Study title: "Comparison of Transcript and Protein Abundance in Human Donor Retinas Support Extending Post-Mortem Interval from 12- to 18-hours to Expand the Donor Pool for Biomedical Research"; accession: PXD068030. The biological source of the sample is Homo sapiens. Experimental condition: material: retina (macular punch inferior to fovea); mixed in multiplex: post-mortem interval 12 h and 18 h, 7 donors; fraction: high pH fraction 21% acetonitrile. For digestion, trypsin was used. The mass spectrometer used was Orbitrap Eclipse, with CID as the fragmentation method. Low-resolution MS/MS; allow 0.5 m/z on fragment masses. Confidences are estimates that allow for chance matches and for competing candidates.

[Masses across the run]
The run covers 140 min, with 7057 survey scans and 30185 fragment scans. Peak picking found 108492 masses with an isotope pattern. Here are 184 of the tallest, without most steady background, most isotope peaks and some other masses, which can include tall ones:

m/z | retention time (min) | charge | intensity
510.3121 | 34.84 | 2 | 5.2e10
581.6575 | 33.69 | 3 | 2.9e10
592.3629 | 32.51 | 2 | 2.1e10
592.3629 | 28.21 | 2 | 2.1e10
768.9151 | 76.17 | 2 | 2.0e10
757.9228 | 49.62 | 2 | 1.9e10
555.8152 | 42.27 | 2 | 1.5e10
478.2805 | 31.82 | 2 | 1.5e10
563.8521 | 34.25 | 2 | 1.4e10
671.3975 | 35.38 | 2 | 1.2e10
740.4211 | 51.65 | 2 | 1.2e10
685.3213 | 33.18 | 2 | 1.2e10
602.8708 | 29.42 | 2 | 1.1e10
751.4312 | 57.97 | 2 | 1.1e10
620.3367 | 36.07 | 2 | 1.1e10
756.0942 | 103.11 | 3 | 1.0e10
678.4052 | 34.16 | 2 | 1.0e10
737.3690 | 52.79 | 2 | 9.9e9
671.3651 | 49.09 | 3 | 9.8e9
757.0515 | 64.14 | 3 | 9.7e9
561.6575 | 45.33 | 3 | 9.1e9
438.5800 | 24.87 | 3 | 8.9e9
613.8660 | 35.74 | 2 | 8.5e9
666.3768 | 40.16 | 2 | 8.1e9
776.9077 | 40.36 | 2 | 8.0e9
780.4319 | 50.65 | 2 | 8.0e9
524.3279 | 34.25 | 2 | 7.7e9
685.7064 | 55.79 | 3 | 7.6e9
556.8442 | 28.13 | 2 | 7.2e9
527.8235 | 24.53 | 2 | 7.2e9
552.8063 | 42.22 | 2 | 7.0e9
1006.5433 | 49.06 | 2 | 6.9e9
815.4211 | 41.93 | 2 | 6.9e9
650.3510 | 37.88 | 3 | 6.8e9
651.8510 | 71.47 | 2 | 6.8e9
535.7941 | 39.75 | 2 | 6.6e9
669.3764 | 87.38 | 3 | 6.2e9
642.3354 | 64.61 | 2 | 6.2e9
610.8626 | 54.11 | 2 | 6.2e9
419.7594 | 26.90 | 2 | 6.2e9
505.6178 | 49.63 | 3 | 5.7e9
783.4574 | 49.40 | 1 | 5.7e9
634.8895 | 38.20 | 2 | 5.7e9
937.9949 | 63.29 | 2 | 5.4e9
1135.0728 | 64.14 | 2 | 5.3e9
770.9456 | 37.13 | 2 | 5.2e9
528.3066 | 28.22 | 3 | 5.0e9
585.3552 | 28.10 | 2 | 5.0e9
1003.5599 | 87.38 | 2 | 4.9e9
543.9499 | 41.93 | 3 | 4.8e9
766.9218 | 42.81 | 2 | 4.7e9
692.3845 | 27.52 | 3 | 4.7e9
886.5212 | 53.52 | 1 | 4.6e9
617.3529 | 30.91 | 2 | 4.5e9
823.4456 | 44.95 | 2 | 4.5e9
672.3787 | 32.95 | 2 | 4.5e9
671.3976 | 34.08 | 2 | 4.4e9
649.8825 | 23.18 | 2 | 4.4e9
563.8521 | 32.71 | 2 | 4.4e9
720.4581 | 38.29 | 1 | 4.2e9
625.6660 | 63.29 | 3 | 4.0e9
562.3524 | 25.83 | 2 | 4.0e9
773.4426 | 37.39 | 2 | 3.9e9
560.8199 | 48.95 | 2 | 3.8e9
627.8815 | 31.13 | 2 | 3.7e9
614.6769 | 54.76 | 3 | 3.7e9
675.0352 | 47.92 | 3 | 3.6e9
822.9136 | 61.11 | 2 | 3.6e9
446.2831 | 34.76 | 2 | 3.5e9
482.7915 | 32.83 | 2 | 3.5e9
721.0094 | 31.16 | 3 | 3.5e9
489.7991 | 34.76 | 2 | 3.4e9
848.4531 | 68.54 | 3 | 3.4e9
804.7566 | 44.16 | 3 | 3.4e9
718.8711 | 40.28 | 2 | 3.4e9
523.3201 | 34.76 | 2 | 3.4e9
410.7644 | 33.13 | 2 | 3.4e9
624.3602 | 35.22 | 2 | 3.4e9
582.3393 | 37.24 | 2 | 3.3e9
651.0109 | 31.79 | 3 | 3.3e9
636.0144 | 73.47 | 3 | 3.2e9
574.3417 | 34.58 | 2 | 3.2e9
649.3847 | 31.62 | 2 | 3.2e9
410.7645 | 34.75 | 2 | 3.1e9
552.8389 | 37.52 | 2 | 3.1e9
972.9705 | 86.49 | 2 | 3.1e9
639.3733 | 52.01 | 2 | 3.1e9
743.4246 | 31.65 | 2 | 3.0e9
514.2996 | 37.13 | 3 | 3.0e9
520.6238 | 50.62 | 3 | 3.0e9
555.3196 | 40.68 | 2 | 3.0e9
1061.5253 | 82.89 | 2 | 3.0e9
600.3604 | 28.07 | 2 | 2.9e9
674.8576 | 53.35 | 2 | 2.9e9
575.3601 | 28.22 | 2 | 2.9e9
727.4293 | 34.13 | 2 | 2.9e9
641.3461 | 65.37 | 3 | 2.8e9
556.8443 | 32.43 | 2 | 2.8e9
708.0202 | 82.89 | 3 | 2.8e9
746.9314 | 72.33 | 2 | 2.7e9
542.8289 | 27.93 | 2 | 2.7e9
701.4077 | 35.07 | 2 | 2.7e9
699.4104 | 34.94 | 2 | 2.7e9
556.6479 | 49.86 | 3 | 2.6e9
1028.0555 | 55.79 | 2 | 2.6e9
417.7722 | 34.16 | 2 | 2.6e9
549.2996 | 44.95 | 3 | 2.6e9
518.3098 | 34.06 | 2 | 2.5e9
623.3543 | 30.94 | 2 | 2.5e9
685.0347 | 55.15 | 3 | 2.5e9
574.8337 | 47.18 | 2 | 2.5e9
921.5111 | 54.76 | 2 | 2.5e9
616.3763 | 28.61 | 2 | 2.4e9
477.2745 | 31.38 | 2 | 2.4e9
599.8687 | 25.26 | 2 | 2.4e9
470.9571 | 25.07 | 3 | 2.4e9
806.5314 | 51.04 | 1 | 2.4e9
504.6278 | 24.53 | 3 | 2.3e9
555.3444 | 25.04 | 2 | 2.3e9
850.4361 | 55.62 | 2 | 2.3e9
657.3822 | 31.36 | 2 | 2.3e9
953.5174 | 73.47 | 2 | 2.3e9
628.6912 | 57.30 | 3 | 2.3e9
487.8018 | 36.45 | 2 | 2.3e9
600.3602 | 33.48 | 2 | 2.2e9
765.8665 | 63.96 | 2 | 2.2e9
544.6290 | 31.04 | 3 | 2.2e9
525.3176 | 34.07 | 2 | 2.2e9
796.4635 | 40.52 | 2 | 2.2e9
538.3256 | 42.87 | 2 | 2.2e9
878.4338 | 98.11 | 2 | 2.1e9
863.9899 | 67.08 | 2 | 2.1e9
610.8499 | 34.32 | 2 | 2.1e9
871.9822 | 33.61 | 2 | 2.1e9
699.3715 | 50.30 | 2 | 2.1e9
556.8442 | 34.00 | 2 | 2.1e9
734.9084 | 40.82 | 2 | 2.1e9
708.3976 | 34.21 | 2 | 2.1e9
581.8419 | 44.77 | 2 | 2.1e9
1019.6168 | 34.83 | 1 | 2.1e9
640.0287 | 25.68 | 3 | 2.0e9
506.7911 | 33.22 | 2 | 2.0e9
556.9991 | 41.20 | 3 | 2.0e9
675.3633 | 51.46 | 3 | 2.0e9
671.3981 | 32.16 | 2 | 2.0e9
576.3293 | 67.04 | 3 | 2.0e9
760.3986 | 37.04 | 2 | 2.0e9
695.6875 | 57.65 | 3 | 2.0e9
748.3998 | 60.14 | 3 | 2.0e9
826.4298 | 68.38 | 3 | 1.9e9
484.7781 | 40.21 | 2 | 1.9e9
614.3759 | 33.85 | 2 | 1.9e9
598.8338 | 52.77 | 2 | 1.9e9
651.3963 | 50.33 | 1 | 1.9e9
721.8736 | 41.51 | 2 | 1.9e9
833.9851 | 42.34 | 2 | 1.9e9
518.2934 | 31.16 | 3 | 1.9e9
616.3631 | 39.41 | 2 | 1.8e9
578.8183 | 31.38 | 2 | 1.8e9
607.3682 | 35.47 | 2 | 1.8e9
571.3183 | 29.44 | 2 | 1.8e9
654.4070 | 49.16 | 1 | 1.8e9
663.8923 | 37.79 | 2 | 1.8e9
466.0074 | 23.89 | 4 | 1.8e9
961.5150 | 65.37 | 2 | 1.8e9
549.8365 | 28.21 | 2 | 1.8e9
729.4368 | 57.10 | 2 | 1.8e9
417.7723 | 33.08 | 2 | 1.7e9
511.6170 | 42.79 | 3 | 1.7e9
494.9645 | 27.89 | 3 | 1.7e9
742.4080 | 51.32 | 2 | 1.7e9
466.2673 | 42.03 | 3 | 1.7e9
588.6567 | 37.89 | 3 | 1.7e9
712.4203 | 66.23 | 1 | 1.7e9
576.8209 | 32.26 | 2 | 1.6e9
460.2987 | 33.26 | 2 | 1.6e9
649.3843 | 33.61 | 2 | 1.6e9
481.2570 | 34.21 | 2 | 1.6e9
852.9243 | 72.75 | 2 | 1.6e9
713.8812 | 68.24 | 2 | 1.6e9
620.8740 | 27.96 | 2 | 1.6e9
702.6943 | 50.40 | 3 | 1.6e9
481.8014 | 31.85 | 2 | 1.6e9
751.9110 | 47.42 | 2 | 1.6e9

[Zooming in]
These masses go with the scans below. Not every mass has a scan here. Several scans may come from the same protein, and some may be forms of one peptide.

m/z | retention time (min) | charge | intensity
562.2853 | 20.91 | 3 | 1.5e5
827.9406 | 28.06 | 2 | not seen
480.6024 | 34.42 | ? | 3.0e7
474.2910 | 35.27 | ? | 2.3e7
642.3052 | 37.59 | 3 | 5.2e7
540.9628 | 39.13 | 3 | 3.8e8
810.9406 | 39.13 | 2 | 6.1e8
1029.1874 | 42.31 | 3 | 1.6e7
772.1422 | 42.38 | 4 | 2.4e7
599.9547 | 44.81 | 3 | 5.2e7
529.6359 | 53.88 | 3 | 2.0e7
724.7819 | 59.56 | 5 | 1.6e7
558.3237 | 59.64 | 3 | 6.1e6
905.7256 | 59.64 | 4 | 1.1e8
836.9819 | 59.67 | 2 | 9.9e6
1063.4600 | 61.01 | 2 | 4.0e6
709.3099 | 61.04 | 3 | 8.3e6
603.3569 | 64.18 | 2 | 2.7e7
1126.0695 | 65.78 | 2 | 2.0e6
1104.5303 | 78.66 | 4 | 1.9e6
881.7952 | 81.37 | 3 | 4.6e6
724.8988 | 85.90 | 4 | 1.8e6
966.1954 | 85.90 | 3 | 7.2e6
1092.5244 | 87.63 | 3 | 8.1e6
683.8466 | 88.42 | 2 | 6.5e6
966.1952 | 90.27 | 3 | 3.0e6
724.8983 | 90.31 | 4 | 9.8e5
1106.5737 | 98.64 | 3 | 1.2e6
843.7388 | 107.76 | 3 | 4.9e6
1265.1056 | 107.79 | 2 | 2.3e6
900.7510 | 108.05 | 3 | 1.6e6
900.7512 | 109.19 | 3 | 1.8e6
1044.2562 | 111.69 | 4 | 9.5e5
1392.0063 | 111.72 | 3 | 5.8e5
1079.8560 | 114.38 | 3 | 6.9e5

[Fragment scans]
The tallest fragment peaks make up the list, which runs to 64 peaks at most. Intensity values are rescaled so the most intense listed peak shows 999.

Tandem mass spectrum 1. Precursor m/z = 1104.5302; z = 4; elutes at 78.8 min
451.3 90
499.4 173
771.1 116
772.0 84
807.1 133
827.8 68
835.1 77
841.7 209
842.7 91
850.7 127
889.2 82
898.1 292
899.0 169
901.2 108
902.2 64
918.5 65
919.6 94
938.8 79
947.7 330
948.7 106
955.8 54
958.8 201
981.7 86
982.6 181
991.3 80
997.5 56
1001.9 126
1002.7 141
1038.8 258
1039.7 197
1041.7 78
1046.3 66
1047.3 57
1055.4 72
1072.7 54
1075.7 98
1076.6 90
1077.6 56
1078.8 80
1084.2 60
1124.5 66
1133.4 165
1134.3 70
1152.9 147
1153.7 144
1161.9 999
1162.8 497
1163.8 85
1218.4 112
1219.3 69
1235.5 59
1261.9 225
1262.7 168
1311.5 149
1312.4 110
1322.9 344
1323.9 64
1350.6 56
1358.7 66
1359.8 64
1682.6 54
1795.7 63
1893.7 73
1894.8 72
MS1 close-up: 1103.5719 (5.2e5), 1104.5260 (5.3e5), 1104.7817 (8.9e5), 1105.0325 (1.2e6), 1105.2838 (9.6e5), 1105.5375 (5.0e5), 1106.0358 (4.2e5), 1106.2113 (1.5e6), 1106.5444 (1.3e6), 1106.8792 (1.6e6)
Potential peptides:
* (tmtpro)-SSEYSDDFDSDEIVSLGDFSDTSADENSVNK(tmtpro)K(tmtpro) - 99%
From: Microtubule-associated protein 9 (MAP9, Q49MG5)
Ions assigned:
mz,ion
451.3,y1
499.4,y3 2+
850.7,y10 2+
901.2,y11 2+
958.8,y12 2+
1001.9,y13 2+
1161.9,y16 2+
1218.4,y17 2+
1261.9,y18 2+
1311.5,y19 2+
1235.5,b8
1350.6,b9
898.1,b13 2+
1893.7,b14
947.7,b14 2+
1078.8,y4-H2O
1152.9,y16-H2O 2+
1038.8,b16-H2O 2+
1124.5,b18-H2O 2+
1075.7,y14 2+ or b17 2+
1133.4,b18 2+ or y15 2+
1894.8,b14 isotope

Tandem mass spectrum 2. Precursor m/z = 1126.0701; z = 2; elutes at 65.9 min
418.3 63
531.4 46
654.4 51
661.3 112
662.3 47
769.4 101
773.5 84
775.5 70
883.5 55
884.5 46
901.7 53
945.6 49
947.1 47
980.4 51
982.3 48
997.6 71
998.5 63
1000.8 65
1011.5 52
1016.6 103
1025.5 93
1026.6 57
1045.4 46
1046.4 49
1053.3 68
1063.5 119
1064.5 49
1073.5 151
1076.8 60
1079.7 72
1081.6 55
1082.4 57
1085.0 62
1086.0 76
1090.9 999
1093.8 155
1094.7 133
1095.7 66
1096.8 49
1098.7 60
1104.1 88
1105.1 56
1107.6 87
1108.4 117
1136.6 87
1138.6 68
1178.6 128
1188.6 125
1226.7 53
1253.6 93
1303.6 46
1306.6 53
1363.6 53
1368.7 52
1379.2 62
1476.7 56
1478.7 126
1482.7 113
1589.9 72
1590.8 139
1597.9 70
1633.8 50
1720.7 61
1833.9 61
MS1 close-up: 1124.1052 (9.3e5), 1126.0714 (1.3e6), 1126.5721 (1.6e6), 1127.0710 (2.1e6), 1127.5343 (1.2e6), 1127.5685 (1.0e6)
Potential peptides:
* (tmtpro)-LLSSNEDDANILSSPTDR - 99%
From: Mediator of RNA polymerase II transcription subunit 24 (MED24, O75448)
Ions assigned:
mz,ion
662.3,y6
775.5,y7
1073.5,y10
1188.6,y11
1303.6,y12
1633.8,y15
1720.7,y16
1833.9,y17
418.3,b1
531.4,b2
1063.5,b7
1178.6,b8
1363.6,b10
1476.7,b11
1589.9,b12
1045.4,b7-H2O
1046.4,b7-NH3
1064.5,b7 isotope

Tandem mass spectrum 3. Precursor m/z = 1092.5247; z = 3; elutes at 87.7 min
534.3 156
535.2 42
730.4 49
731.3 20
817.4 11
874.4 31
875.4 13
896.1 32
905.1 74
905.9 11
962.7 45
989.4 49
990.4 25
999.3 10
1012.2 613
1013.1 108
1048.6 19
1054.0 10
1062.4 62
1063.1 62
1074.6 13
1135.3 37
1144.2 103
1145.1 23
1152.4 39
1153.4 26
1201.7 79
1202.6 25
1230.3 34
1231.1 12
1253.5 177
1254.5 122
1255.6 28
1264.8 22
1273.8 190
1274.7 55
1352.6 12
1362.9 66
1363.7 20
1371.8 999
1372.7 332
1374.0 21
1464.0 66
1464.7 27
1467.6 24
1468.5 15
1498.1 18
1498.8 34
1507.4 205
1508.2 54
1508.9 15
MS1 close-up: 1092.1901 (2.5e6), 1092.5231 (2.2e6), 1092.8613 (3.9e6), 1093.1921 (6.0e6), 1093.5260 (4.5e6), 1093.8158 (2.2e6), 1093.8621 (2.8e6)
Potential peptides:
* (tmtpro)-VEYTPYEEGLHSVDVTYDGSPVPSSPF - 99%
From: Filamin-A (FLNA, P21333)
Ions assigned:
mz,ion
534.3,y5
730.4,y7
817.4,y8
874.4,y9
989.4,y10
1152.4,y11
1253.5,y12
1352.6,y13
1467.6,y14
905.1,b13 2+
962.7,b14 2+
1012.2,b15 2+
1062.4,b16 2+
1144.2,b17 2+
1201.7,b18 2+
1230.3,b19 2+
1273.8,b20 2+
1371.8,b22 2+
1507.4,b25 2+
535.2,y5 isotope
731.3,y7 isotope
875.4,y9 isotope
990.4,y10 isotope
1153.4,y11 isotope
1254.5,y12 isotope
1468.5,y14 isotope

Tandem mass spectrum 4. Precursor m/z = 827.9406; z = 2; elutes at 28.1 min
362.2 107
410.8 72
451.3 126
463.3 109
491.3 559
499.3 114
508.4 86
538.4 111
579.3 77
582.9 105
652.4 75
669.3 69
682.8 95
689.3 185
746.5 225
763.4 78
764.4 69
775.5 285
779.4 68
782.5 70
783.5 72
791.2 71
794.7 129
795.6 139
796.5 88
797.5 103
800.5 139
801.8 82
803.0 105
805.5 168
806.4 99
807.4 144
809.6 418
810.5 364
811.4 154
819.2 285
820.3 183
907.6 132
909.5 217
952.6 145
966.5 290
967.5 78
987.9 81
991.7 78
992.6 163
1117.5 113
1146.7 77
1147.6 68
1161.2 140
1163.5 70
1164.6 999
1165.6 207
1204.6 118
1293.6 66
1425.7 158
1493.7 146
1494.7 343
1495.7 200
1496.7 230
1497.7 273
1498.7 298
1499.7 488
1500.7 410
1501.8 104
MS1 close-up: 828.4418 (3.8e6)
Potential peptides:
* (tmtpro)-GEPTGPC(cam)NSK(tmtpro) - 99%
From: Junctional cadherin 5-associated protein (JCAD, Q9P266)
Ions assigned:
mz,ion
451.3,y1
538.4,y2
652.4,y3
909.5,y5
966.5,y6
1164.6,y8
582.9,y8 2+
1293.6,y9
362.2,b1
491.3,b2
689.3,b4
746.5,b5
1117.5,b8
1204.6,b9
1146.7,y8-H2O
463.3,a2
819.2,p-H2O 2+
967.5,y6 isotope
1165.6,y8 isotope

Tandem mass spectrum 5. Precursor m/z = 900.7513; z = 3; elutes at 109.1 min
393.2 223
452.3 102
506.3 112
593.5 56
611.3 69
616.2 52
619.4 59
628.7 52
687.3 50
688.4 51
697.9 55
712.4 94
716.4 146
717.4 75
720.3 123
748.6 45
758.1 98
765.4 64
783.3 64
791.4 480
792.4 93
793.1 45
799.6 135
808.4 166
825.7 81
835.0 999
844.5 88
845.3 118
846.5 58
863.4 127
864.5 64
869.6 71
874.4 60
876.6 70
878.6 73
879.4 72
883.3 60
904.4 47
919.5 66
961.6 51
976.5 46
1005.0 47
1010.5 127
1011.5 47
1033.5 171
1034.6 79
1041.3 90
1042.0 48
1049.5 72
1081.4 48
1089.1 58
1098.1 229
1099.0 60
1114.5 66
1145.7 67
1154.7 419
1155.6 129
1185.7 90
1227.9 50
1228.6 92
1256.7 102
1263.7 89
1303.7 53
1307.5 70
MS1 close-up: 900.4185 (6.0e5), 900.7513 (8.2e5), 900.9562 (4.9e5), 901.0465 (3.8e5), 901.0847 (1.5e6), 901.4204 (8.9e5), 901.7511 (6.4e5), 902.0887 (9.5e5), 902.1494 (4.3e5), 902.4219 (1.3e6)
Potential peptides:
* (tmtpro)-FC(triox)LEGM(ox)EESGSEGLDELIFAR - 85%
* something unlisted - 15%
From: Cytosolic non-specific dipeptidase (CNDP2, Q96KP4)
Ions assigned:
mz,ion
393.2,y3
506.3,y4
619.4,y5
863.4,y7
976.5,y8
1033.5,y9
452.3,b1
716.4,b3
845.3,b4
1307.5,b8
1098.1,b17 2+
1154.7,b18 2+
1263.7,b20 2+
864.5,y7 isotope
1034.6,y9 isotope

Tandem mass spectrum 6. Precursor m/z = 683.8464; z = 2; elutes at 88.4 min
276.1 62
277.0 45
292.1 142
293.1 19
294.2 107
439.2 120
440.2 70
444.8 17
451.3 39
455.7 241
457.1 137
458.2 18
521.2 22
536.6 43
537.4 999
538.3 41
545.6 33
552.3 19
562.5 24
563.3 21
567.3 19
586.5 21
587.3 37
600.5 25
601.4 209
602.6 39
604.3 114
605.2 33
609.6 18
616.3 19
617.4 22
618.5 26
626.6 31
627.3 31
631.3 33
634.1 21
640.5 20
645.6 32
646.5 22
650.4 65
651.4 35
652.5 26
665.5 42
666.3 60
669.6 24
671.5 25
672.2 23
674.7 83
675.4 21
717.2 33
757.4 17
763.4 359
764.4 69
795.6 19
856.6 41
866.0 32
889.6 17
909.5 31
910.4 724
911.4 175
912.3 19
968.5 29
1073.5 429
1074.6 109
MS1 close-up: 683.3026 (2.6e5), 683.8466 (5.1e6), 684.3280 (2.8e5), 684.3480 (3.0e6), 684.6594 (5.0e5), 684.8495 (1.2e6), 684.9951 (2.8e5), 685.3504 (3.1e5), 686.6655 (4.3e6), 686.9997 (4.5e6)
Potential peptides:
* (tmtpro)-DTEIFYQF - 99%
From: Prolyl endopeptidase (PREP, P48147)
Ions assigned:
mz,ion
294.2,y2
457.1,y3
604.3,y4
521.2,b2
650.4,b3
763.4,b4
910.4,b5
1073.5,b6
276.1,y2-H2O
439.2,y3-H2O
674.7,p-H2O 2+
458.2,y3 isotope
605.2,y4 isotope
651.4,b3 isotope
764.4,b4 isotope
911.4,b5 isotope
1074.6,b6 isotope

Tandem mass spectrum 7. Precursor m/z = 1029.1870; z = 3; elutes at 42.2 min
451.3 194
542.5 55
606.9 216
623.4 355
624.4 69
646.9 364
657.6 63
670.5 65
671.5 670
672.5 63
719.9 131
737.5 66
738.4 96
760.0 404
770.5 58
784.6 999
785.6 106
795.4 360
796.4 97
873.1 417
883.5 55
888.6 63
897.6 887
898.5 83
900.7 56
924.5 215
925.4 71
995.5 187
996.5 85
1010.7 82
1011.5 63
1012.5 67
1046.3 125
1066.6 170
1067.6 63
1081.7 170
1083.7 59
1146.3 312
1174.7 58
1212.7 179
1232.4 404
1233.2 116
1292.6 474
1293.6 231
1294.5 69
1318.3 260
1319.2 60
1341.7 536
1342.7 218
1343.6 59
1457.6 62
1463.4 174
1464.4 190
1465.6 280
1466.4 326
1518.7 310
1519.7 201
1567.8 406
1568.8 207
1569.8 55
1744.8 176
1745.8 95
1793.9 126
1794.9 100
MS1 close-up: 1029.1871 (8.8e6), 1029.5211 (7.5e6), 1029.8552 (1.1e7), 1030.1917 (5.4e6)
Potential peptides:
* (tmtpro)-K(tmtpro)SC(cam)VEEPEPEPEAAEGDGDK(tmtpro) - 99%
From: Hepatoma-derived growth factor (HDGF, P51858)
Ions assigned:
mz,ion
451.3,y1
623.4,y3
738.4,y4
795.4,y5
924.5,y6
995.5,y7
1292.6,y10
646.9,y10 2+
1518.7,y12
760.0,y12 2+
1744.8,y14
873.1,y14 2+
737.5,b1
1083.7,b4
542.5,b4 2+
1212.7,b5
606.9,b5 2+
1341.7,b6
671.5,b6 2+
719.9,b7 2+
1567.8,b8
784.6,b8 2+
1793.9,b10
897.6,b10 2+
1010.7,b12 2+
1046.3,b13 2+
1081.7,b14 2+
1146.3,b15 2+
1174.7,b16 2+
1232.4,b17 2+
1318.3,b19 2+
888.6,b10-H2O 2+
1066.6,y8 or b4-NH3
624.4,y3 isotope
796.4,y5 isotope
925.4,y6 isotope
996.5,y7 isotope
1293.6,y10 isotope
1342.7,b6 isotope
1519.7,y12 isotope
1568.8,b8 isotope
1745.8,y14 isotope
1794.9,b10 isotope

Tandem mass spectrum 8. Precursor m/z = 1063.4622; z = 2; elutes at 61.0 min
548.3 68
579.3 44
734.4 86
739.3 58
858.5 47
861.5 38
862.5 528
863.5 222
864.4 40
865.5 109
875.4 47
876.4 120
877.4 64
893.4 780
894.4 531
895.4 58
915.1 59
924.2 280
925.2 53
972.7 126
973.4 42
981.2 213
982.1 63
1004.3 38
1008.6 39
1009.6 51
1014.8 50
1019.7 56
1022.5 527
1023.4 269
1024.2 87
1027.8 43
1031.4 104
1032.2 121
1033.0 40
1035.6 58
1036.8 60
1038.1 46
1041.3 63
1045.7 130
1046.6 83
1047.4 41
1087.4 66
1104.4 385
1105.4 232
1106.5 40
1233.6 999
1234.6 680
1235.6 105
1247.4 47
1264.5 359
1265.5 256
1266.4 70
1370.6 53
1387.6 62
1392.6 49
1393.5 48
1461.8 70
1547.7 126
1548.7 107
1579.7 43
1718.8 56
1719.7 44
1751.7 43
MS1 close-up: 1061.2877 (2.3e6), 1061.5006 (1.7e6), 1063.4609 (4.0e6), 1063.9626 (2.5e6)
Potential peptides:
* (tmtpro)-AGDWQC(cam)PNPGC(cam)GNQNF - 99%
From: RNA-binding protein EWS (EWSR1, Q01844)
Ions assigned:
mz,ion
579.3,y5
739.3,y6
893.4,y8
1104.4,y10
1264.5,y11
1392.6,y12
548.3,b3
734.4,b4
862.5,b5
1022.5,b6
1233.6,b8
1387.6,b10
1547.7,b11
1718.8,b13
875.4,y8-H2O
876.4,y8-NH3
1087.4,y10-NH3
1247.4,y11-NH3
1370.6,b10-NH3
863.5,b5 isotope
877.4,y8-NH3 isotope
894.4,y8 isotope
1023.4,b6 isotope
1105.4,y10 isotope
1234.6,b8 isotope
1265.5,y11 isotope
1393.5,y12 isotope
1548.7,b11 isotope
1719.7,b13 isotope

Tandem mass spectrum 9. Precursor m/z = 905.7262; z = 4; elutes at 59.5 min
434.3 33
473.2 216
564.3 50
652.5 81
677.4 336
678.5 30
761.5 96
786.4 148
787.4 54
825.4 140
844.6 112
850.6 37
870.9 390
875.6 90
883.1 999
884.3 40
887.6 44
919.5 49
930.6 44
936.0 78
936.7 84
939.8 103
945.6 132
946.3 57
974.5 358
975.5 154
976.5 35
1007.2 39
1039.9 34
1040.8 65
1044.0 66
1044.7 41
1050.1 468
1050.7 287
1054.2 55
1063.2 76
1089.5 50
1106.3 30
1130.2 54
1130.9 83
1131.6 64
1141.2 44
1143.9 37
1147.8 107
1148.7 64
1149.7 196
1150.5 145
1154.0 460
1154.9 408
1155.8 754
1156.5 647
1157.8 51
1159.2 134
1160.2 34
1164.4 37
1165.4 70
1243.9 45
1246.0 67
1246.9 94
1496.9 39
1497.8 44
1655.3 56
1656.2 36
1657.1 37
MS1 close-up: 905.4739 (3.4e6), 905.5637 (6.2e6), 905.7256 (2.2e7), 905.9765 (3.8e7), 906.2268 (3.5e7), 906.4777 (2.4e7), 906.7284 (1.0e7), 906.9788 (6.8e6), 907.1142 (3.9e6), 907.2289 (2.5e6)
Potential peptides:
* (tmtpro)-EAATLEVERPLPMEVEK(tmtpro)N(deam)STPSEPGSGR - 95%
From: Hepatoma-derived growth factor (HDGF, P51858)
Ions assigned:
mz,ion
473.2,y5
786.4,y8
887.6,y9
974.5,y10
1089.5,y11
761.5,y12 2+
875.6,y14 2+
1054.2,y17 2+
1159.2,y19 2+
825.4,y20 3+
434.3,b1
677.4,b4
919.5,b6
1147.8,b8
652.5,b9 2+
936.0,b14 2+
1050.1,b16 2+
844.6,b17 3+
883.1,b18 3+
945.6,b20 3+
1149.7,b27 3+
1496.9,b11-NH3
939.8,y15 2+ or b20-H2O 3+
678.5,b4 isotope
787.4,y8 isotope
975.5,y10 isotope
1148.7,b8 isotope
1497.8,b11-NH3 isotope

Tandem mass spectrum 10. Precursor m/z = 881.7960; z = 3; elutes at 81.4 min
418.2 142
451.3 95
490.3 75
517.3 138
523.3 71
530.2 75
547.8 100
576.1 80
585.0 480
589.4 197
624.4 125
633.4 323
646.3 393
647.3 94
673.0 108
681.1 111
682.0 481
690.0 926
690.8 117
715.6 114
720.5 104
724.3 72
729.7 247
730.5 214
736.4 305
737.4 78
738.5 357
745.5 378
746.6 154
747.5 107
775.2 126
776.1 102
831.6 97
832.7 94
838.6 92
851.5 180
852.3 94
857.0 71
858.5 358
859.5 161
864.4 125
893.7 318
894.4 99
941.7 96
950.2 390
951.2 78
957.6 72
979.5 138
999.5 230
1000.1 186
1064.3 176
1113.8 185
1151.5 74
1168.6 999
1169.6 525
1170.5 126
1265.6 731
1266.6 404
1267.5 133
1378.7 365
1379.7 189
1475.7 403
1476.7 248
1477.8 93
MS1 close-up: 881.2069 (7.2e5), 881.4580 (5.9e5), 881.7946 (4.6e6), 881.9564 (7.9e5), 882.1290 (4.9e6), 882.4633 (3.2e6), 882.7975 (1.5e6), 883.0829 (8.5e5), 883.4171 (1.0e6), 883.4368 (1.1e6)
Potential peptides:
* (tmtpro)-GQVFDQN(deam)GNPLPNVIVEVQDR - 85%
* (tmtpro)-GQVFDQNGN(deam)PLPNVIVEVQDR - 15%
From: Carboxypeptidase M (CPM, P14384)
Ions assigned for the first candidate:
mz,ion
418.2,y3
517.3,y4
646.3,y5
745.5,y6
858.5,y7
957.6,y8
1168.6,y10
585.0,y10 2+
1378.7,y12
690.0,y12 2+
490.3,b2
589.4,b3
736.4,b4
851.5,b5
979.5,b6
1151.5,b8
1265.6,b9
682.0,b10 2+
1475.7,b11
738.5,b11 2+
893.7,b14 2+
950.2,b15 2+
999.5,b16 2+
1064.3,b17 2+
1113.8,b18 2+
673.0,b10-H2O 2+
647.3,y5 isotope
737.4,b4 isotope
746.6,y6 isotope
852.3,b5 isotope
859.5,y7 isotope
1169.6,y10 isotope
1266.6,b9 isotope
1379.7,y12 isotope
1476.7,b11 isotope

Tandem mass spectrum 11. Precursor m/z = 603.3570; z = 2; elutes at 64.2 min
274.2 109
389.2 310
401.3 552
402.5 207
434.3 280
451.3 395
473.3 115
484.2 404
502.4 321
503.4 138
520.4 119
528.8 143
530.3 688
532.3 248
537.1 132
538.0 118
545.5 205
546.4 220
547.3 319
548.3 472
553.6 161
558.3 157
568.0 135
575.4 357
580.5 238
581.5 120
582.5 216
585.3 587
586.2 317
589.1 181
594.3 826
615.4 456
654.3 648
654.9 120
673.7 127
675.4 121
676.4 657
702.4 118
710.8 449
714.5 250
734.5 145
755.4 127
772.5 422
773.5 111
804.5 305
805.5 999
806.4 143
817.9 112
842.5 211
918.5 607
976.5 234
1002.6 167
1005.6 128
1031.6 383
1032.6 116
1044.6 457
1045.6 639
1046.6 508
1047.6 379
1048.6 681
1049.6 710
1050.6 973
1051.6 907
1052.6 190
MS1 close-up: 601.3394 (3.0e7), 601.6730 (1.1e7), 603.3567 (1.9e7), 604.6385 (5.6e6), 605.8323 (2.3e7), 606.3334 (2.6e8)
Potential peptides:
* (tmtpro)-ELEELLR - 50%
* (tmtpro)-EIEELLR - 50%
From: BTB/POZ domain-containing protein 16 (BTBD16, Q32M84) (or a close relative)
Ions assigned for the first candidate:
mz,ion
401.3,y3
530.3,y4
772.5,y6
434.3,b1
547.3,b2
676.4,b3
805.5,b4
918.5,b5
1031.6,b6
755.4,y6-NH3
594.3,p-H2O 2+
773.5,y6 isotope
806.4,b4 isotope
1032.6,b6 isotope

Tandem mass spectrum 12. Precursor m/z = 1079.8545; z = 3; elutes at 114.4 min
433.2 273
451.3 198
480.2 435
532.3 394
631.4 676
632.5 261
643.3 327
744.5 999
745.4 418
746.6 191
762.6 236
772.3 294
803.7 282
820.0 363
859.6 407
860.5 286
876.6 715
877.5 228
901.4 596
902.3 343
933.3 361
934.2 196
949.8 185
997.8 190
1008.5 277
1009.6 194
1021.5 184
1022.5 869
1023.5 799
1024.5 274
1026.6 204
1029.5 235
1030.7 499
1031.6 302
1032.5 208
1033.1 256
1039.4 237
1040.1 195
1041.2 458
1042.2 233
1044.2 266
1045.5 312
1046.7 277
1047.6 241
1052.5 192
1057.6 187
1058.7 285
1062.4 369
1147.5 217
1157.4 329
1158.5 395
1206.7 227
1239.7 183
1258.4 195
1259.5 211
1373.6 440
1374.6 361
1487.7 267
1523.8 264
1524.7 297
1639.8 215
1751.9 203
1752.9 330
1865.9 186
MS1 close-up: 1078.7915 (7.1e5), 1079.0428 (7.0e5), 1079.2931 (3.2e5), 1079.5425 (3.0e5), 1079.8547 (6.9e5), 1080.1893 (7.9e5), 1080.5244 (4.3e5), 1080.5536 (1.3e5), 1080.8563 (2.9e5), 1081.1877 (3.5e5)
Potential peptides:
* (tmtpro)-QVVIDGETC(triox)LLDILDTAGQEEYSAM(ox)R - 80%
* something unlisted - 20%
From: GTPase HRas (HRAS, P01112) (or a close relative), if the peptide is right
Ions assigned:
mz,ion
480.2,y4
643.3,y5
772.3,y6
901.4,y7
451.3,y7 2+
1029.5,y8
1157.4,y10
1258.4,y11
1373.6,y12
433.2,b1
532.3,b2
631.4,b3
744.5,b4
859.6,b5
1045.5,b7
1523.8,b11
762.6,b11 2+
820.0,b12 2+
1751.9,b13
876.6,b13 2+
933.3,b14 2+
1041.2,b16 2+
632.5,b3 isotope
745.4,b4 isotope
860.5,b5 isotope
902.3,y7 isotope
1374.6,y12 isotope
1524.7,b11 isotope

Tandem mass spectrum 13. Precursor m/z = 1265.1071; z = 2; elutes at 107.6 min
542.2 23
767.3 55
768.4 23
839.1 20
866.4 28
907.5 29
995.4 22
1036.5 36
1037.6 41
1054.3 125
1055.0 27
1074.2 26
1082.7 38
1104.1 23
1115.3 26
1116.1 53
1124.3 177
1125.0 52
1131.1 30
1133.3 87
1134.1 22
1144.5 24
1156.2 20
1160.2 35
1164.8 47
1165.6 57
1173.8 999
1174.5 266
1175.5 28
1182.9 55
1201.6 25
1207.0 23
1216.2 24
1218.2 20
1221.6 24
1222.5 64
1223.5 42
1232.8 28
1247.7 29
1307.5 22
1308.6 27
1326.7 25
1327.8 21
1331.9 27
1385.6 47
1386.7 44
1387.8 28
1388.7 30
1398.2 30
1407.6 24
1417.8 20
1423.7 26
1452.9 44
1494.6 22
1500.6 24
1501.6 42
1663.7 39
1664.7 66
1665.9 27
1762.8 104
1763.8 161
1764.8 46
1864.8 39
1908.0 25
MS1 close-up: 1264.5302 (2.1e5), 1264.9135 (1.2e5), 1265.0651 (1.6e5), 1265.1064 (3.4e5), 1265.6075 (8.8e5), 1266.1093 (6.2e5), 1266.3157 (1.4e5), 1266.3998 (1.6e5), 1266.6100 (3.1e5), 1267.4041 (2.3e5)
Potential peptides:
* (tmtpro)-LIDNFEGEYDYVTNEGTVF - 90%
From: Prolyl endopeptidase (PREP, P48147)
Ions assigned:
mz,ion
767.3,y7
866.4,y8
1144.5,y10
1307.5,y11
907.5,b5
1036.5,b6
1222.5,b8
1385.6,b9
1500.6,b10
1663.7,b11
1762.8,b12
768.4,y7 isotope
1223.5,b8 isotope
1386.7,b9 isotope

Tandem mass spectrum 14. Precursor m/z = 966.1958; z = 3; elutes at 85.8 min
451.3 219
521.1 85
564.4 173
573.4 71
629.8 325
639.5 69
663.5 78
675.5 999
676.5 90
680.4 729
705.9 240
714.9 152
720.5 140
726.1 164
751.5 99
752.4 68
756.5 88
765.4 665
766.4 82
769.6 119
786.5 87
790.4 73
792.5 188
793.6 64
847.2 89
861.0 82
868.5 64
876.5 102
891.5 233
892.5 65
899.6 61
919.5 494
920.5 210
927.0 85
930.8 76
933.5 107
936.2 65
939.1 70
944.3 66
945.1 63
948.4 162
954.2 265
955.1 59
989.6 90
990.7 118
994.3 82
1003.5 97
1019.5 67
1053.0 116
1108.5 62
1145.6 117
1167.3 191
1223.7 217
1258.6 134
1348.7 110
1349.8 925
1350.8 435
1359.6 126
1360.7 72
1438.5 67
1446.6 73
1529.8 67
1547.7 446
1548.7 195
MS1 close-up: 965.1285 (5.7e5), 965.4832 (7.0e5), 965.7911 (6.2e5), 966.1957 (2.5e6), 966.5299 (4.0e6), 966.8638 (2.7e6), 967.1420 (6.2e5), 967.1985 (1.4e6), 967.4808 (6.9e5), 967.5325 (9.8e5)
Potential peptides:
* (tmtpro)-VEEQEPELTSTPN(deam)FVVEVIK(tmtpro) - 95%
From: Complement component 1 Q subcomponent-binding protein, mitochondrial (C1QBP, Q07021)
Ions assigned:
mz,ion
451.3,y1
564.4,y2
663.5,y3
792.5,y4
891.5,y5
990.7,y6
1349.8,y9
675.5,y9 2+
726.1,y10 2+
769.6,y11 2+
876.5,y13 2+
989.6,y15 2+
790.4,b4
919.5,b5
1145.6,b7
1258.6,b8
629.8,b8 2+
1359.6,b9
680.4,b9 2+
1446.6,b10
1547.7,b11
954.2,b14 2+
1003.5,b15 2+
1053.0,b16 2+
1167.3,b18 2+
1223.7,b19 2+
714.9,b10-H2O 2+
1529.8,b11-H2O
765.4,b11-H2O 2+
1108.5,b17-H2O 2+
793.6,y4 isotope
892.5,y5 isotope
920.5,b5 isotope
1350.8,y9 isotope
1360.7,b9 isotope
1548.7,b11 isotope

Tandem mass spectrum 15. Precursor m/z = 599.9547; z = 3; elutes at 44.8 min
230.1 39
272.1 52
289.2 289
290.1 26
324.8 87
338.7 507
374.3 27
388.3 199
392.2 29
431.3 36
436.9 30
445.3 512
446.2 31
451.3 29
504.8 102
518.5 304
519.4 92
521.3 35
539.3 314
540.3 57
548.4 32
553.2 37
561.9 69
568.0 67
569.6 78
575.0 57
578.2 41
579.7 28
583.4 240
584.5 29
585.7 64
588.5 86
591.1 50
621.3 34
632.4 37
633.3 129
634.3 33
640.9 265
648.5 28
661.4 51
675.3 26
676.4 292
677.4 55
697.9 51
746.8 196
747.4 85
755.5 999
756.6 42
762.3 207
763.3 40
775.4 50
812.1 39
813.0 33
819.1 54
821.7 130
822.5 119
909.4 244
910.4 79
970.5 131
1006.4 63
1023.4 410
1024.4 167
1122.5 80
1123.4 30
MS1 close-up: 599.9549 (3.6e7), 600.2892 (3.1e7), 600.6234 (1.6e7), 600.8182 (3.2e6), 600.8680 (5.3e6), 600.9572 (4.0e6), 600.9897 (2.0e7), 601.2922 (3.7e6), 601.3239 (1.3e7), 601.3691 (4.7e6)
Potential peptides:
* (tmtpro)-SFHVNFEDNDNR - 99%
From: Carbonic anhydrase 1 (CA1, P00915)
Ions assigned:
mz,ion
289.2,y2
633.3,y5
762.3,y6
909.4,y7
1023.4,y8
1122.5,y9
561.9,y9 2+
392.2,b1
539.3,b2
676.4,b3
338.7,b3 2+
775.4,b4
388.3,b4 2+
445.3,b5 2+
518.5,b6 2+
583.4,b7 2+
640.9,b8 2+
697.9,b9 2+
755.5,b10 2+
272.1,y2-NH3
1006.4,y8-NH3
621.3,y10-H2O 2+
521.3,b2-H2O
648.5,a3
746.8,b10-H2O 2+ or b10-NH3 2+
540.3,b2 isotope
634.3,y5 isotope
677.4,b3 isotope
763.3,y6 isotope
910.4,y7 isotope
1024.4,y8 isotope
1123.4,y9 isotope

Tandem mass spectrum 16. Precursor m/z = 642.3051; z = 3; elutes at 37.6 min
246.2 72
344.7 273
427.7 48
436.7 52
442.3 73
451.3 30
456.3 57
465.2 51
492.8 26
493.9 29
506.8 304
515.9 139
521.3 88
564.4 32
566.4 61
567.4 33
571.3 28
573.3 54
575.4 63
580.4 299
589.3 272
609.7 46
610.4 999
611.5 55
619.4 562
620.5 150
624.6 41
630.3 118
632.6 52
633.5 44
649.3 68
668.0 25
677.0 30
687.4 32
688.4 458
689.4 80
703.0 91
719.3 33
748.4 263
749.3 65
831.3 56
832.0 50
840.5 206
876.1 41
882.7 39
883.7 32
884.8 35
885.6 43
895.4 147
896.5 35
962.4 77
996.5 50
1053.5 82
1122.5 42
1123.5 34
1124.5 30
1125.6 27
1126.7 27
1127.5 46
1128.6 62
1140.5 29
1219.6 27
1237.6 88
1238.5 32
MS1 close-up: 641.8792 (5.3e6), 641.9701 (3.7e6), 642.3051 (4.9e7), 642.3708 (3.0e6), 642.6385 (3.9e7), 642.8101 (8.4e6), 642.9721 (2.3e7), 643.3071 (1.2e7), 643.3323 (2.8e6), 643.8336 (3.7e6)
Potential peptides:
* (tmtpro)-HMDPSGTFVQC(cam)DAR - 99%
From: Proteasome subunit alpha type-5 (PSMA5, P28066)
Ions assigned:
mz,ion
246.2,y2
521.3,y4
649.3,y5
748.4,y6
895.4,y7
996.5,y8
1053.5,y9
1140.5,y10
1237.6,y11
619.4,y11 2+
677.0,y12 2+
442.3,b1
573.3,b2
688.4,b3
344.7,b3 2+
436.7,b5 2+
465.2,b6 2+
515.9,b7 2+
589.3,b8 2+
703.0,b10 2+
840.5,b12 2+
876.1,b13 2+
1122.5,y10-H2O
1219.6,y11-H2O
610.4,y11-H2O 2+
506.8,b7-H2O 2+
580.4,b8-H2O 2+
630.3,b9-H2O 2+ or b9-NH3 2+
689.4,b3 isotope
749.3,y6 isotope
896.5,y7 isotope
1238.5,y11 isotope

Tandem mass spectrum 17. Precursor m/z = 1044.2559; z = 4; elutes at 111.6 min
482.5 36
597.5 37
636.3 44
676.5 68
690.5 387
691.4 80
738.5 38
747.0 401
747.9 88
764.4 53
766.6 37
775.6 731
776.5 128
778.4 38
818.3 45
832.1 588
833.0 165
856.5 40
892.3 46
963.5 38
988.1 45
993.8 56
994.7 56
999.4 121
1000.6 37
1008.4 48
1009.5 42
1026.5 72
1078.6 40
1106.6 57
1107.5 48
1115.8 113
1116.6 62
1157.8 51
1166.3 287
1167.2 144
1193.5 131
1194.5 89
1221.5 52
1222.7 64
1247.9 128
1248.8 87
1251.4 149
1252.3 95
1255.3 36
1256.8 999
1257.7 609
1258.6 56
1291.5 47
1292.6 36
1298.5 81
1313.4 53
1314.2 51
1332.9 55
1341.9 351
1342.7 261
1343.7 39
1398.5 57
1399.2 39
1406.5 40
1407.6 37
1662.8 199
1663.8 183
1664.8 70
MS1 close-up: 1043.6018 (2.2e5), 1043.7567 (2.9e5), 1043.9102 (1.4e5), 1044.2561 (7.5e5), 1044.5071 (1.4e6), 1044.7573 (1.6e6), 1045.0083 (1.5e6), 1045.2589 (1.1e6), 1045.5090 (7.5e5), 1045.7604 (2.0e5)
Potential peptides:
* (tmtpro)-EAMQQADDWLGIPQVITPEEIVDPNVDEHSVMTY - 90%
From: Filamin-A (FLNA, P21333)
Ions assigned:
mz,ion
1291.5,y11
1406.5,y12
1256.8,y22 2+
1313.4,y23 2+
1341.9,y24 2+
1398.5,y25 2+
636.3,b3
764.4,b4
892.3,b5
963.5,b6
1078.6,b7
1193.5,b8
690.5,b9 2+
747.0,b10 2+
775.6,b11 2+
1662.8,b12
832.1,b12 2+
1292.6,y11 isotope
1407.6,y12 isotope
1663.8,b12 isotope

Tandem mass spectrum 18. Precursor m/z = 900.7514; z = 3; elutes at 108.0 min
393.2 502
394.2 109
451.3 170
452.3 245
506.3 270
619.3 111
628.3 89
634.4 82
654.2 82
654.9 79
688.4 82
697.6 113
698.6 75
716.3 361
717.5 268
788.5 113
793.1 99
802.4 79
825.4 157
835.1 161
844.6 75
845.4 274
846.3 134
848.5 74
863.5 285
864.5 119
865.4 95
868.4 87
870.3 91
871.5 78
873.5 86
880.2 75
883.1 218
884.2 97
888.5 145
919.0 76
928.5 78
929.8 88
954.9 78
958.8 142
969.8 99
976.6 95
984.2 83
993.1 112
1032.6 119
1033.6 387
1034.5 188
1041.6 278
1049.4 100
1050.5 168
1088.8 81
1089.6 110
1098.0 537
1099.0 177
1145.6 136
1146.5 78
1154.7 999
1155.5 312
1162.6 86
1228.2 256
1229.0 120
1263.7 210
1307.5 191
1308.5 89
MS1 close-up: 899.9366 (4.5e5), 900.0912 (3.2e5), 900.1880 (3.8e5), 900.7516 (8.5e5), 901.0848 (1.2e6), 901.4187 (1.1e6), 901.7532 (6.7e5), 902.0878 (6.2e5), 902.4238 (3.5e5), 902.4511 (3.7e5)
Same precursor as scan 5. Recurring here: that scan's b18 2+, b20 2+, y3, y4, y5, y7, y8 and y9.
Potential peptides:
* (tmtpro)-FC(triox)LEGM(ox)EESGSEGLDELIFAR - 85%
* something unlisted - 15%
From: Cytosolic non-specific dipeptidase (CNDP2, Q96KP4)
Ions assigned:
mz,ion
393.2,y3
506.3,y4
619.3,y5
863.5,y7
976.6,y8
1033.6,y9
1162.6,y10
697.6,y13 2+
928.5,y17 2+
993.1,y18 2+
452.3,b1
716.3,b3
845.4,b4
1307.5,b8
1041.6,b16 2+
1098.0,b17 2+
1154.7,b18 2+
1228.2,b19 2+
1263.7,b20 2+
825.4,b12-H2O 2+
1032.6,b16-H2O 2+
688.4,a3
1049.4,b6 or y19 2+
1145.6,y10-NH3 or b18-H2O 2+
394.2,y3 isotope
846.3,b4 isotope
864.5,y7 isotope
1034.5,y9 isotope
1308.5,b8 isotope

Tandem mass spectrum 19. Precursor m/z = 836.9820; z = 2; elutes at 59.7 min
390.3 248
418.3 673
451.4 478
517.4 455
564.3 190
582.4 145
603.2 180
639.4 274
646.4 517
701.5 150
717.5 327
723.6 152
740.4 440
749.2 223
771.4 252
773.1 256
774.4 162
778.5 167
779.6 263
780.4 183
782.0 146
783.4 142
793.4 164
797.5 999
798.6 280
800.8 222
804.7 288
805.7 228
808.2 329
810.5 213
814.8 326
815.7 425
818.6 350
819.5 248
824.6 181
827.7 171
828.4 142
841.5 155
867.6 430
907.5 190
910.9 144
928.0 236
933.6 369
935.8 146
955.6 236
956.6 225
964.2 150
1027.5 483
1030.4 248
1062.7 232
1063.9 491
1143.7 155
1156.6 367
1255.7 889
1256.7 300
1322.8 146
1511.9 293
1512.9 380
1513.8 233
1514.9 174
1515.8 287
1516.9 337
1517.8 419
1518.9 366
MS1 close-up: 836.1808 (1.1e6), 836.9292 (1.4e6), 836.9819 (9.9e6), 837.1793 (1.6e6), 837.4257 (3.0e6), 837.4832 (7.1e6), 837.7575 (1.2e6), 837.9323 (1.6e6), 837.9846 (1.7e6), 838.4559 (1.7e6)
Potential peptides:
* (tmtpro)-IVEADTPGIQIGR - 99%
From: Medium-chain specific acyl-CoA dehydrogenase, mitochondrial (ACADM, P11310)
Ions assigned:
mz,ion
740.4,y7
841.5,y8
956.6,y9
1027.5,y10
1156.6,y11
1255.7,y12
418.3,b1
517.4,b2
646.4,b3
717.5,b4
933.6,b6
390.3,a1
1256.7,y12 isotope

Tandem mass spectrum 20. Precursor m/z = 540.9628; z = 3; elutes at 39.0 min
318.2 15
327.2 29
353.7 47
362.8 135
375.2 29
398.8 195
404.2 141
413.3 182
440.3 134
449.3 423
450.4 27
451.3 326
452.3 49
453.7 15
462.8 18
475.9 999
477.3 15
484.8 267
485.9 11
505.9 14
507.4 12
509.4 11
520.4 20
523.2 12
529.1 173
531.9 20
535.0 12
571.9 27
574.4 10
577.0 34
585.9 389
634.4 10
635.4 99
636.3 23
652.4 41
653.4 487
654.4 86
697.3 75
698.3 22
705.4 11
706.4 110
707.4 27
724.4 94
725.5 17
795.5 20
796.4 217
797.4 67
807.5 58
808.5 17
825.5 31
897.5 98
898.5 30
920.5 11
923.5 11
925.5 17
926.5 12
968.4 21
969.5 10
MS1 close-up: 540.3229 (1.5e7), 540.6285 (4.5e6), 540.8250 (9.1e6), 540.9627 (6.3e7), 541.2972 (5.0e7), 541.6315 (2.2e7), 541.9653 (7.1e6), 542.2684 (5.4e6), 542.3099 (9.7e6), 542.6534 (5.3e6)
Potential peptides:
* (tmtpro)-DYNVTAN(deam)SK(tmtpro) - 98%
From: L-lactate dehydrogenase A chain (LDHA, P00338)
Ions assigned:
mz,ion
451.3,y1
653.4,y3
327.2,y3 2+
724.4,y4
362.8,y4 2+
825.5,y5
413.3,y5 2+
697.3,b3
796.4,b4
398.8,b4 2+
897.5,b5
449.3,b5 2+
968.4,b6
484.8,b6 2+
585.9,b8 2+
635.4,y3-H2O
706.4,y4-H2O
353.7,y4-H2O 2+
807.5,y5-H2O
404.2,y5-H2O 2+
440.3,b5-H2O 2+
475.9,b6-H2O 2+
452.3,y1 isotope
654.4,y3 isotope
698.3,b3 isotope
725.5,y4 isotope
797.4,b4 isotope
808.5,y5-H2O isotope
898.5,b5 isotope
969.5,b6 isotope

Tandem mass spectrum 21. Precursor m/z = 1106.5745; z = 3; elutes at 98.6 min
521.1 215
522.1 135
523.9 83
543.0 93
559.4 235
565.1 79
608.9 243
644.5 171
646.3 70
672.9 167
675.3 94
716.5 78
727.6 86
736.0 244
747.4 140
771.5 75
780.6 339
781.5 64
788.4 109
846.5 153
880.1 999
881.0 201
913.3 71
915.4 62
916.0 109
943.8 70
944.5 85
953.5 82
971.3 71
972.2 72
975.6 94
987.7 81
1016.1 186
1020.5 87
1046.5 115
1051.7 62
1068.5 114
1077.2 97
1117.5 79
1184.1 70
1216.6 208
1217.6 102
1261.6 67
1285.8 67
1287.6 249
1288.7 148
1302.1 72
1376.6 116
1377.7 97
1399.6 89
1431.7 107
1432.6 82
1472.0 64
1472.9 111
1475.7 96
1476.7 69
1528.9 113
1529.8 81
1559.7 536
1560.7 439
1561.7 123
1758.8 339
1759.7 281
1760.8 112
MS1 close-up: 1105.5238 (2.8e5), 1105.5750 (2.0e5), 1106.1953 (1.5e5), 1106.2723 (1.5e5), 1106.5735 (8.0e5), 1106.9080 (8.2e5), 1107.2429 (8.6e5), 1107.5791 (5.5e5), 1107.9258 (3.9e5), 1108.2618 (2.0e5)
Potential peptides:
* (tmtpro)-EAGLLEEAVAGSGAPGEVDSAGAEVTSALLSR - 99%
From: Transcription initiation factor TFIID subunit 5 (TAF5, Q15542)
Ions assigned:
mz,ion
646.3,y6
747.4,y7
846.5,y8
975.6,y9
1261.6,y13
1376.6,y14
1475.7,y15
1758.8,y18
880.1,y18 2+
915.4,y19 2+
943.8,y20 2+
987.7,y21 2+
1016.1,y22 2+
1051.7,y23 2+
675.3,b4
788.4,b5
1117.5,b8
1216.6,b9
608.9,b9 2+
1287.6,b10
672.9,b11 2+
1431.7,b12
1559.7,b14
780.6,b14 2+
1528.9,b30 2+
523.9,y10 2+ or b7 2+
559.4,y5 or b8 2+
1046.5,y10 or b7
1217.6,b9 isotope
1288.7,b10 isotope
1377.7,y14 isotope
1432.6,b12 isotope
1476.7,y15 isotope
1560.7,b14 isotope
1759.7,y18 isotope

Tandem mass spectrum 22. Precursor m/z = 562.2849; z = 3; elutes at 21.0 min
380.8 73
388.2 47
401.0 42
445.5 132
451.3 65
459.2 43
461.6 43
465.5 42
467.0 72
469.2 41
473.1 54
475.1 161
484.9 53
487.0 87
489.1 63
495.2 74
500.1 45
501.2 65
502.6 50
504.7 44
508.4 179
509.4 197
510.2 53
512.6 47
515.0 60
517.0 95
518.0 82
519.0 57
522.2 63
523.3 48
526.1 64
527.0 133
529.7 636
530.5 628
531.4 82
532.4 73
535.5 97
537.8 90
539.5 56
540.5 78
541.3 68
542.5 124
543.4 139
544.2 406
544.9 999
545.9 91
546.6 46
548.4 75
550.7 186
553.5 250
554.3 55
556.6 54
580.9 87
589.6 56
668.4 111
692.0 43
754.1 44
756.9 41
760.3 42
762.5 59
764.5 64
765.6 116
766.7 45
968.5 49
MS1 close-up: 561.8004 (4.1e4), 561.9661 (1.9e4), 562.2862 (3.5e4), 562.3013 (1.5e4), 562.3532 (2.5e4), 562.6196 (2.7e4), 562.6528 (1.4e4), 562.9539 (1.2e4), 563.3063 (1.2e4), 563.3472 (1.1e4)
Potential peptides:
* (tmtpro)-SHAC(cam)EQC(cam)GK(tmtpro) - 99%
From: PR domain zinc finger protein 15 (PRDM15, P57071)
Ions assigned:
mz,ion
451.3,y1
508.4,y2
668.4,y3
543.4,y6 2+
760.3,b4
445.5,b5 2+
509.4,b6 2+

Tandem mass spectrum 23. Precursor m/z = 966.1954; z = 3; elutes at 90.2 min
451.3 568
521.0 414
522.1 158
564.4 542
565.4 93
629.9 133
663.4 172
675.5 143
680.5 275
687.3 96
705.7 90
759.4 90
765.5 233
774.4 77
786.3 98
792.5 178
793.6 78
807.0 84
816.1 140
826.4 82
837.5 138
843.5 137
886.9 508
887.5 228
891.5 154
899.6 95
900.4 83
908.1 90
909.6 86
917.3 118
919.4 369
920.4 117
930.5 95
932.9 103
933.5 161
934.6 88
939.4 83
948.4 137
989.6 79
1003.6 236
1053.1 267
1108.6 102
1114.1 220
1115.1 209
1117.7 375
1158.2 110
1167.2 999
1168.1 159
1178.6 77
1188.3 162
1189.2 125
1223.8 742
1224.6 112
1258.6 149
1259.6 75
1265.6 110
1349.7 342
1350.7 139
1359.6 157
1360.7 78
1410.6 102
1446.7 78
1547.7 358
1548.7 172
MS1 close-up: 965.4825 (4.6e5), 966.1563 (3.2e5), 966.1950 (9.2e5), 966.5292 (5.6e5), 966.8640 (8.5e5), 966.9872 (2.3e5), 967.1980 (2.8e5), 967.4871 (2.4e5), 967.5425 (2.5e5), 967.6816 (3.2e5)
The same precursor as scan 14, but 4 min later. The peaks in common include scan 14's y1, y2, y3, y4, y5, y9, y9 2+ and y15 2+.
Potential peptides:
* (tmtpro)-VEEQEPELTSTPN(deam)FVVEVIK(tmtpro) - 95%
From: Complement component 1 Q subcomponent-binding protein, mitochondrial (C1QBP, Q07021)
Ions assigned:
mz,ion
451.3,y1
564.4,y2
663.4,y3
792.5,y4
891.5,y5
1349.7,y9
675.5,y9 2+
989.6,y15 2+
919.4,b5
1258.6,b8
1359.6,b9
1446.7,b10
1547.7,b11
1003.6,b15 2+
1053.1,b16 2+
1117.7,b17 2+
1167.2,b18 2+
1223.8,b19 2+
765.5,b11-H2O 2+
1108.6,b17-H2O 2+
1158.2,b18-H2O 2+
565.4,y2 isotope
793.6,y4 isotope
920.4,b5 isotope
1259.6,b8 isotope
1350.7,y9 isotope
1360.7,b9 isotope
1548.7,b11 isotope

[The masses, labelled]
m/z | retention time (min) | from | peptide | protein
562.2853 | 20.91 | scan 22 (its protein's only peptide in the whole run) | (tmtpro)-SHAC(cam)EQC(cam)GK(tmtpro) | PRDM15 (rests on one peptide)
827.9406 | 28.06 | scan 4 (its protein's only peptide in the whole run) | (tmtpro)-GEPTGPC(cam)NSK(tmtpro) | JCAD (rests on one peptide)
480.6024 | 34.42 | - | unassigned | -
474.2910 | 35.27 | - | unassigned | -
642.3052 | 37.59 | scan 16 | (tmtpro)-HMDPSGTFVQC(cam)DAR | PSMA5
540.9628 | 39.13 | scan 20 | (tmtpro)-DYNVTAN(deam)SK(tmtpro) | LDHA
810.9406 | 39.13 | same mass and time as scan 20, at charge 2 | (tmtpro)-DYNVTAN(deam)SK(tmtpro) | LDHA
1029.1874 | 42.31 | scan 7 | (tmtpro)-K(tmtpro)SC(cam)VEEPEPEPEAAEGDGDK(tmtpro) | HDGF
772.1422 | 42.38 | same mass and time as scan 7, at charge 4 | (tmtpro)-K(tmtpro)SC(cam)VEEPEPEPEAAEGDGDK(tmtpro) | HDGF
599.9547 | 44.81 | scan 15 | (tmtpro)-SFHVNFEDNDNR | CA1
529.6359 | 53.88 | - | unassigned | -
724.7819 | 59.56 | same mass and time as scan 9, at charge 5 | (tmtpro)-EAATLEVERPLPMEVEK(tmtpro)N(deam)STPSEPGSGR | HDGF
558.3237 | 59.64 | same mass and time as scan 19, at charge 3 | (tmtpro)-IVEADTPGIQIGR | ACADM
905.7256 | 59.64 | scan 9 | (tmtpro)-EAATLEVERPLPMEVEK(tmtpro)N(deam)STPSEPGSGR | HDGF
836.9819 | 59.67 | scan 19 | (tmtpro)-IVEADTPGIQIGR | ACADM
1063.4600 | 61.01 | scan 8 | (tmtpro)-AGDWQC(cam)PNPGC(cam)GNQNF | EWSR1
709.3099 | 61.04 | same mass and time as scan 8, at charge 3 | (tmtpro)-AGDWQC(cam)PNPGC(cam)GNQNF | EWSR1
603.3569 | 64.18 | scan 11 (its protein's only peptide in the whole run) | (tmtpro)-ELEELLR (I or L uncertain) | BTBD16 (or a close relative) (rests on one peptide)
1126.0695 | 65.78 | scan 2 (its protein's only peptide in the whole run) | (tmtpro)-LLSSNEDDANILSSPTDR | MED24 (rests on one peptide)
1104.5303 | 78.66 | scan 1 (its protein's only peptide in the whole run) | (tmtpro)-SSEYSDDFDSDEIVSLGDFSDTSADENSVNK(tmtpro)K(tmtpro) | MAP9 (rests on one peptide)
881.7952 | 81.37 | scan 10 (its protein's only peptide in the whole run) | (tmtpro)-GQVFDQN(deam)GNPLPNVIVEVQDR (site uncertain) | CPM (rests on one peptide)
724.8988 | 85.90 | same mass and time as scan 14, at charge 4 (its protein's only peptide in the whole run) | (tmtpro)-VEEQEPELTSTPN(deam)FVVEVIK(tmtpro) | C1QBP (rests on one peptide)
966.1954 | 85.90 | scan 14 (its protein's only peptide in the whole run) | (tmtpro)-VEEQEPELTSTPN(deam)FVVEVIK(tmtpro) | C1QBP (rests on one peptide)
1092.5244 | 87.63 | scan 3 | (tmtpro)-VEYTPYEEGLHSVDVTYDGSPVPSSPF | FLNA
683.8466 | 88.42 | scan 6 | (tmtpro)-DTEIFYQF | PREP
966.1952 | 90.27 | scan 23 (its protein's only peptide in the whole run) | (tmtpro)-VEEQEPELTSTPN(deam)FVVEVIK(tmtpro) | C1QBP (rests on one peptide)
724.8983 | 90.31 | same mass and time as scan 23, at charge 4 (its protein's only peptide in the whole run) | (tmtpro)-VEEQEPELTSTPN(deam)FVVEVIK(tmtpro) | C1QBP (rests on one peptide)
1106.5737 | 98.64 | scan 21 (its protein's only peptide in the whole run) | (tmtpro)-EAGLLEEAVAGSGAPGEVDSAGAEVTSALLSR | TAF5 (rests on one peptide)
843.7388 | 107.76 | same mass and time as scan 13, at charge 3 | (tmtpro)-LIDNFEGEYDYVTNEGTVF | PREP
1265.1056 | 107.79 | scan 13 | (tmtpro)-LIDNFEGEYDYVTNEGTVF | PREP
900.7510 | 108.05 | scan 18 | (tmtpro)-FC(triox)LEGM(ox)EESGSEGLDELIFAR | CNDP2
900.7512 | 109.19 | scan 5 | (tmtpro)-FC(triox)LEGM(ox)EESGSEGLDELIFAR | CNDP2
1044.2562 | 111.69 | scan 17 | (tmtpro)-EAMQQADDWLGIPQVITPEEIVDPNVDEHSVMTY | FLNA
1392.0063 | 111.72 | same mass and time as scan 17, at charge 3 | (tmtpro)-EAMQQADDWLGIPQVITPEEIVDPNVDEHSVMTY | FLNA
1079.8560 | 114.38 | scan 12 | (tmtpro)-QVVIDGETC(triox)LLDILDTAGQEEYSAM(ox)R (uncertain) | HRAS (or a close relative), if the peptide is right

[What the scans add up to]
- Scans 3 and 17: 2 peptides of Filamin-A (FLNA, P21333). These scans cover residues 227-260 and 1319-1345 of its 2647 residues.
- Scans 6 and 13: 2 peptides of Prolyl endopeptidase (PREP, P48147). These scans cover residues 282-300 and 391-398 of its 710 residues.
- Scans 7 and 9: 2 peptides of Hepatoma-derived growth factor (HDGF, P51858). These scans cover residues 106-125 and 181-208 of its 240 residues.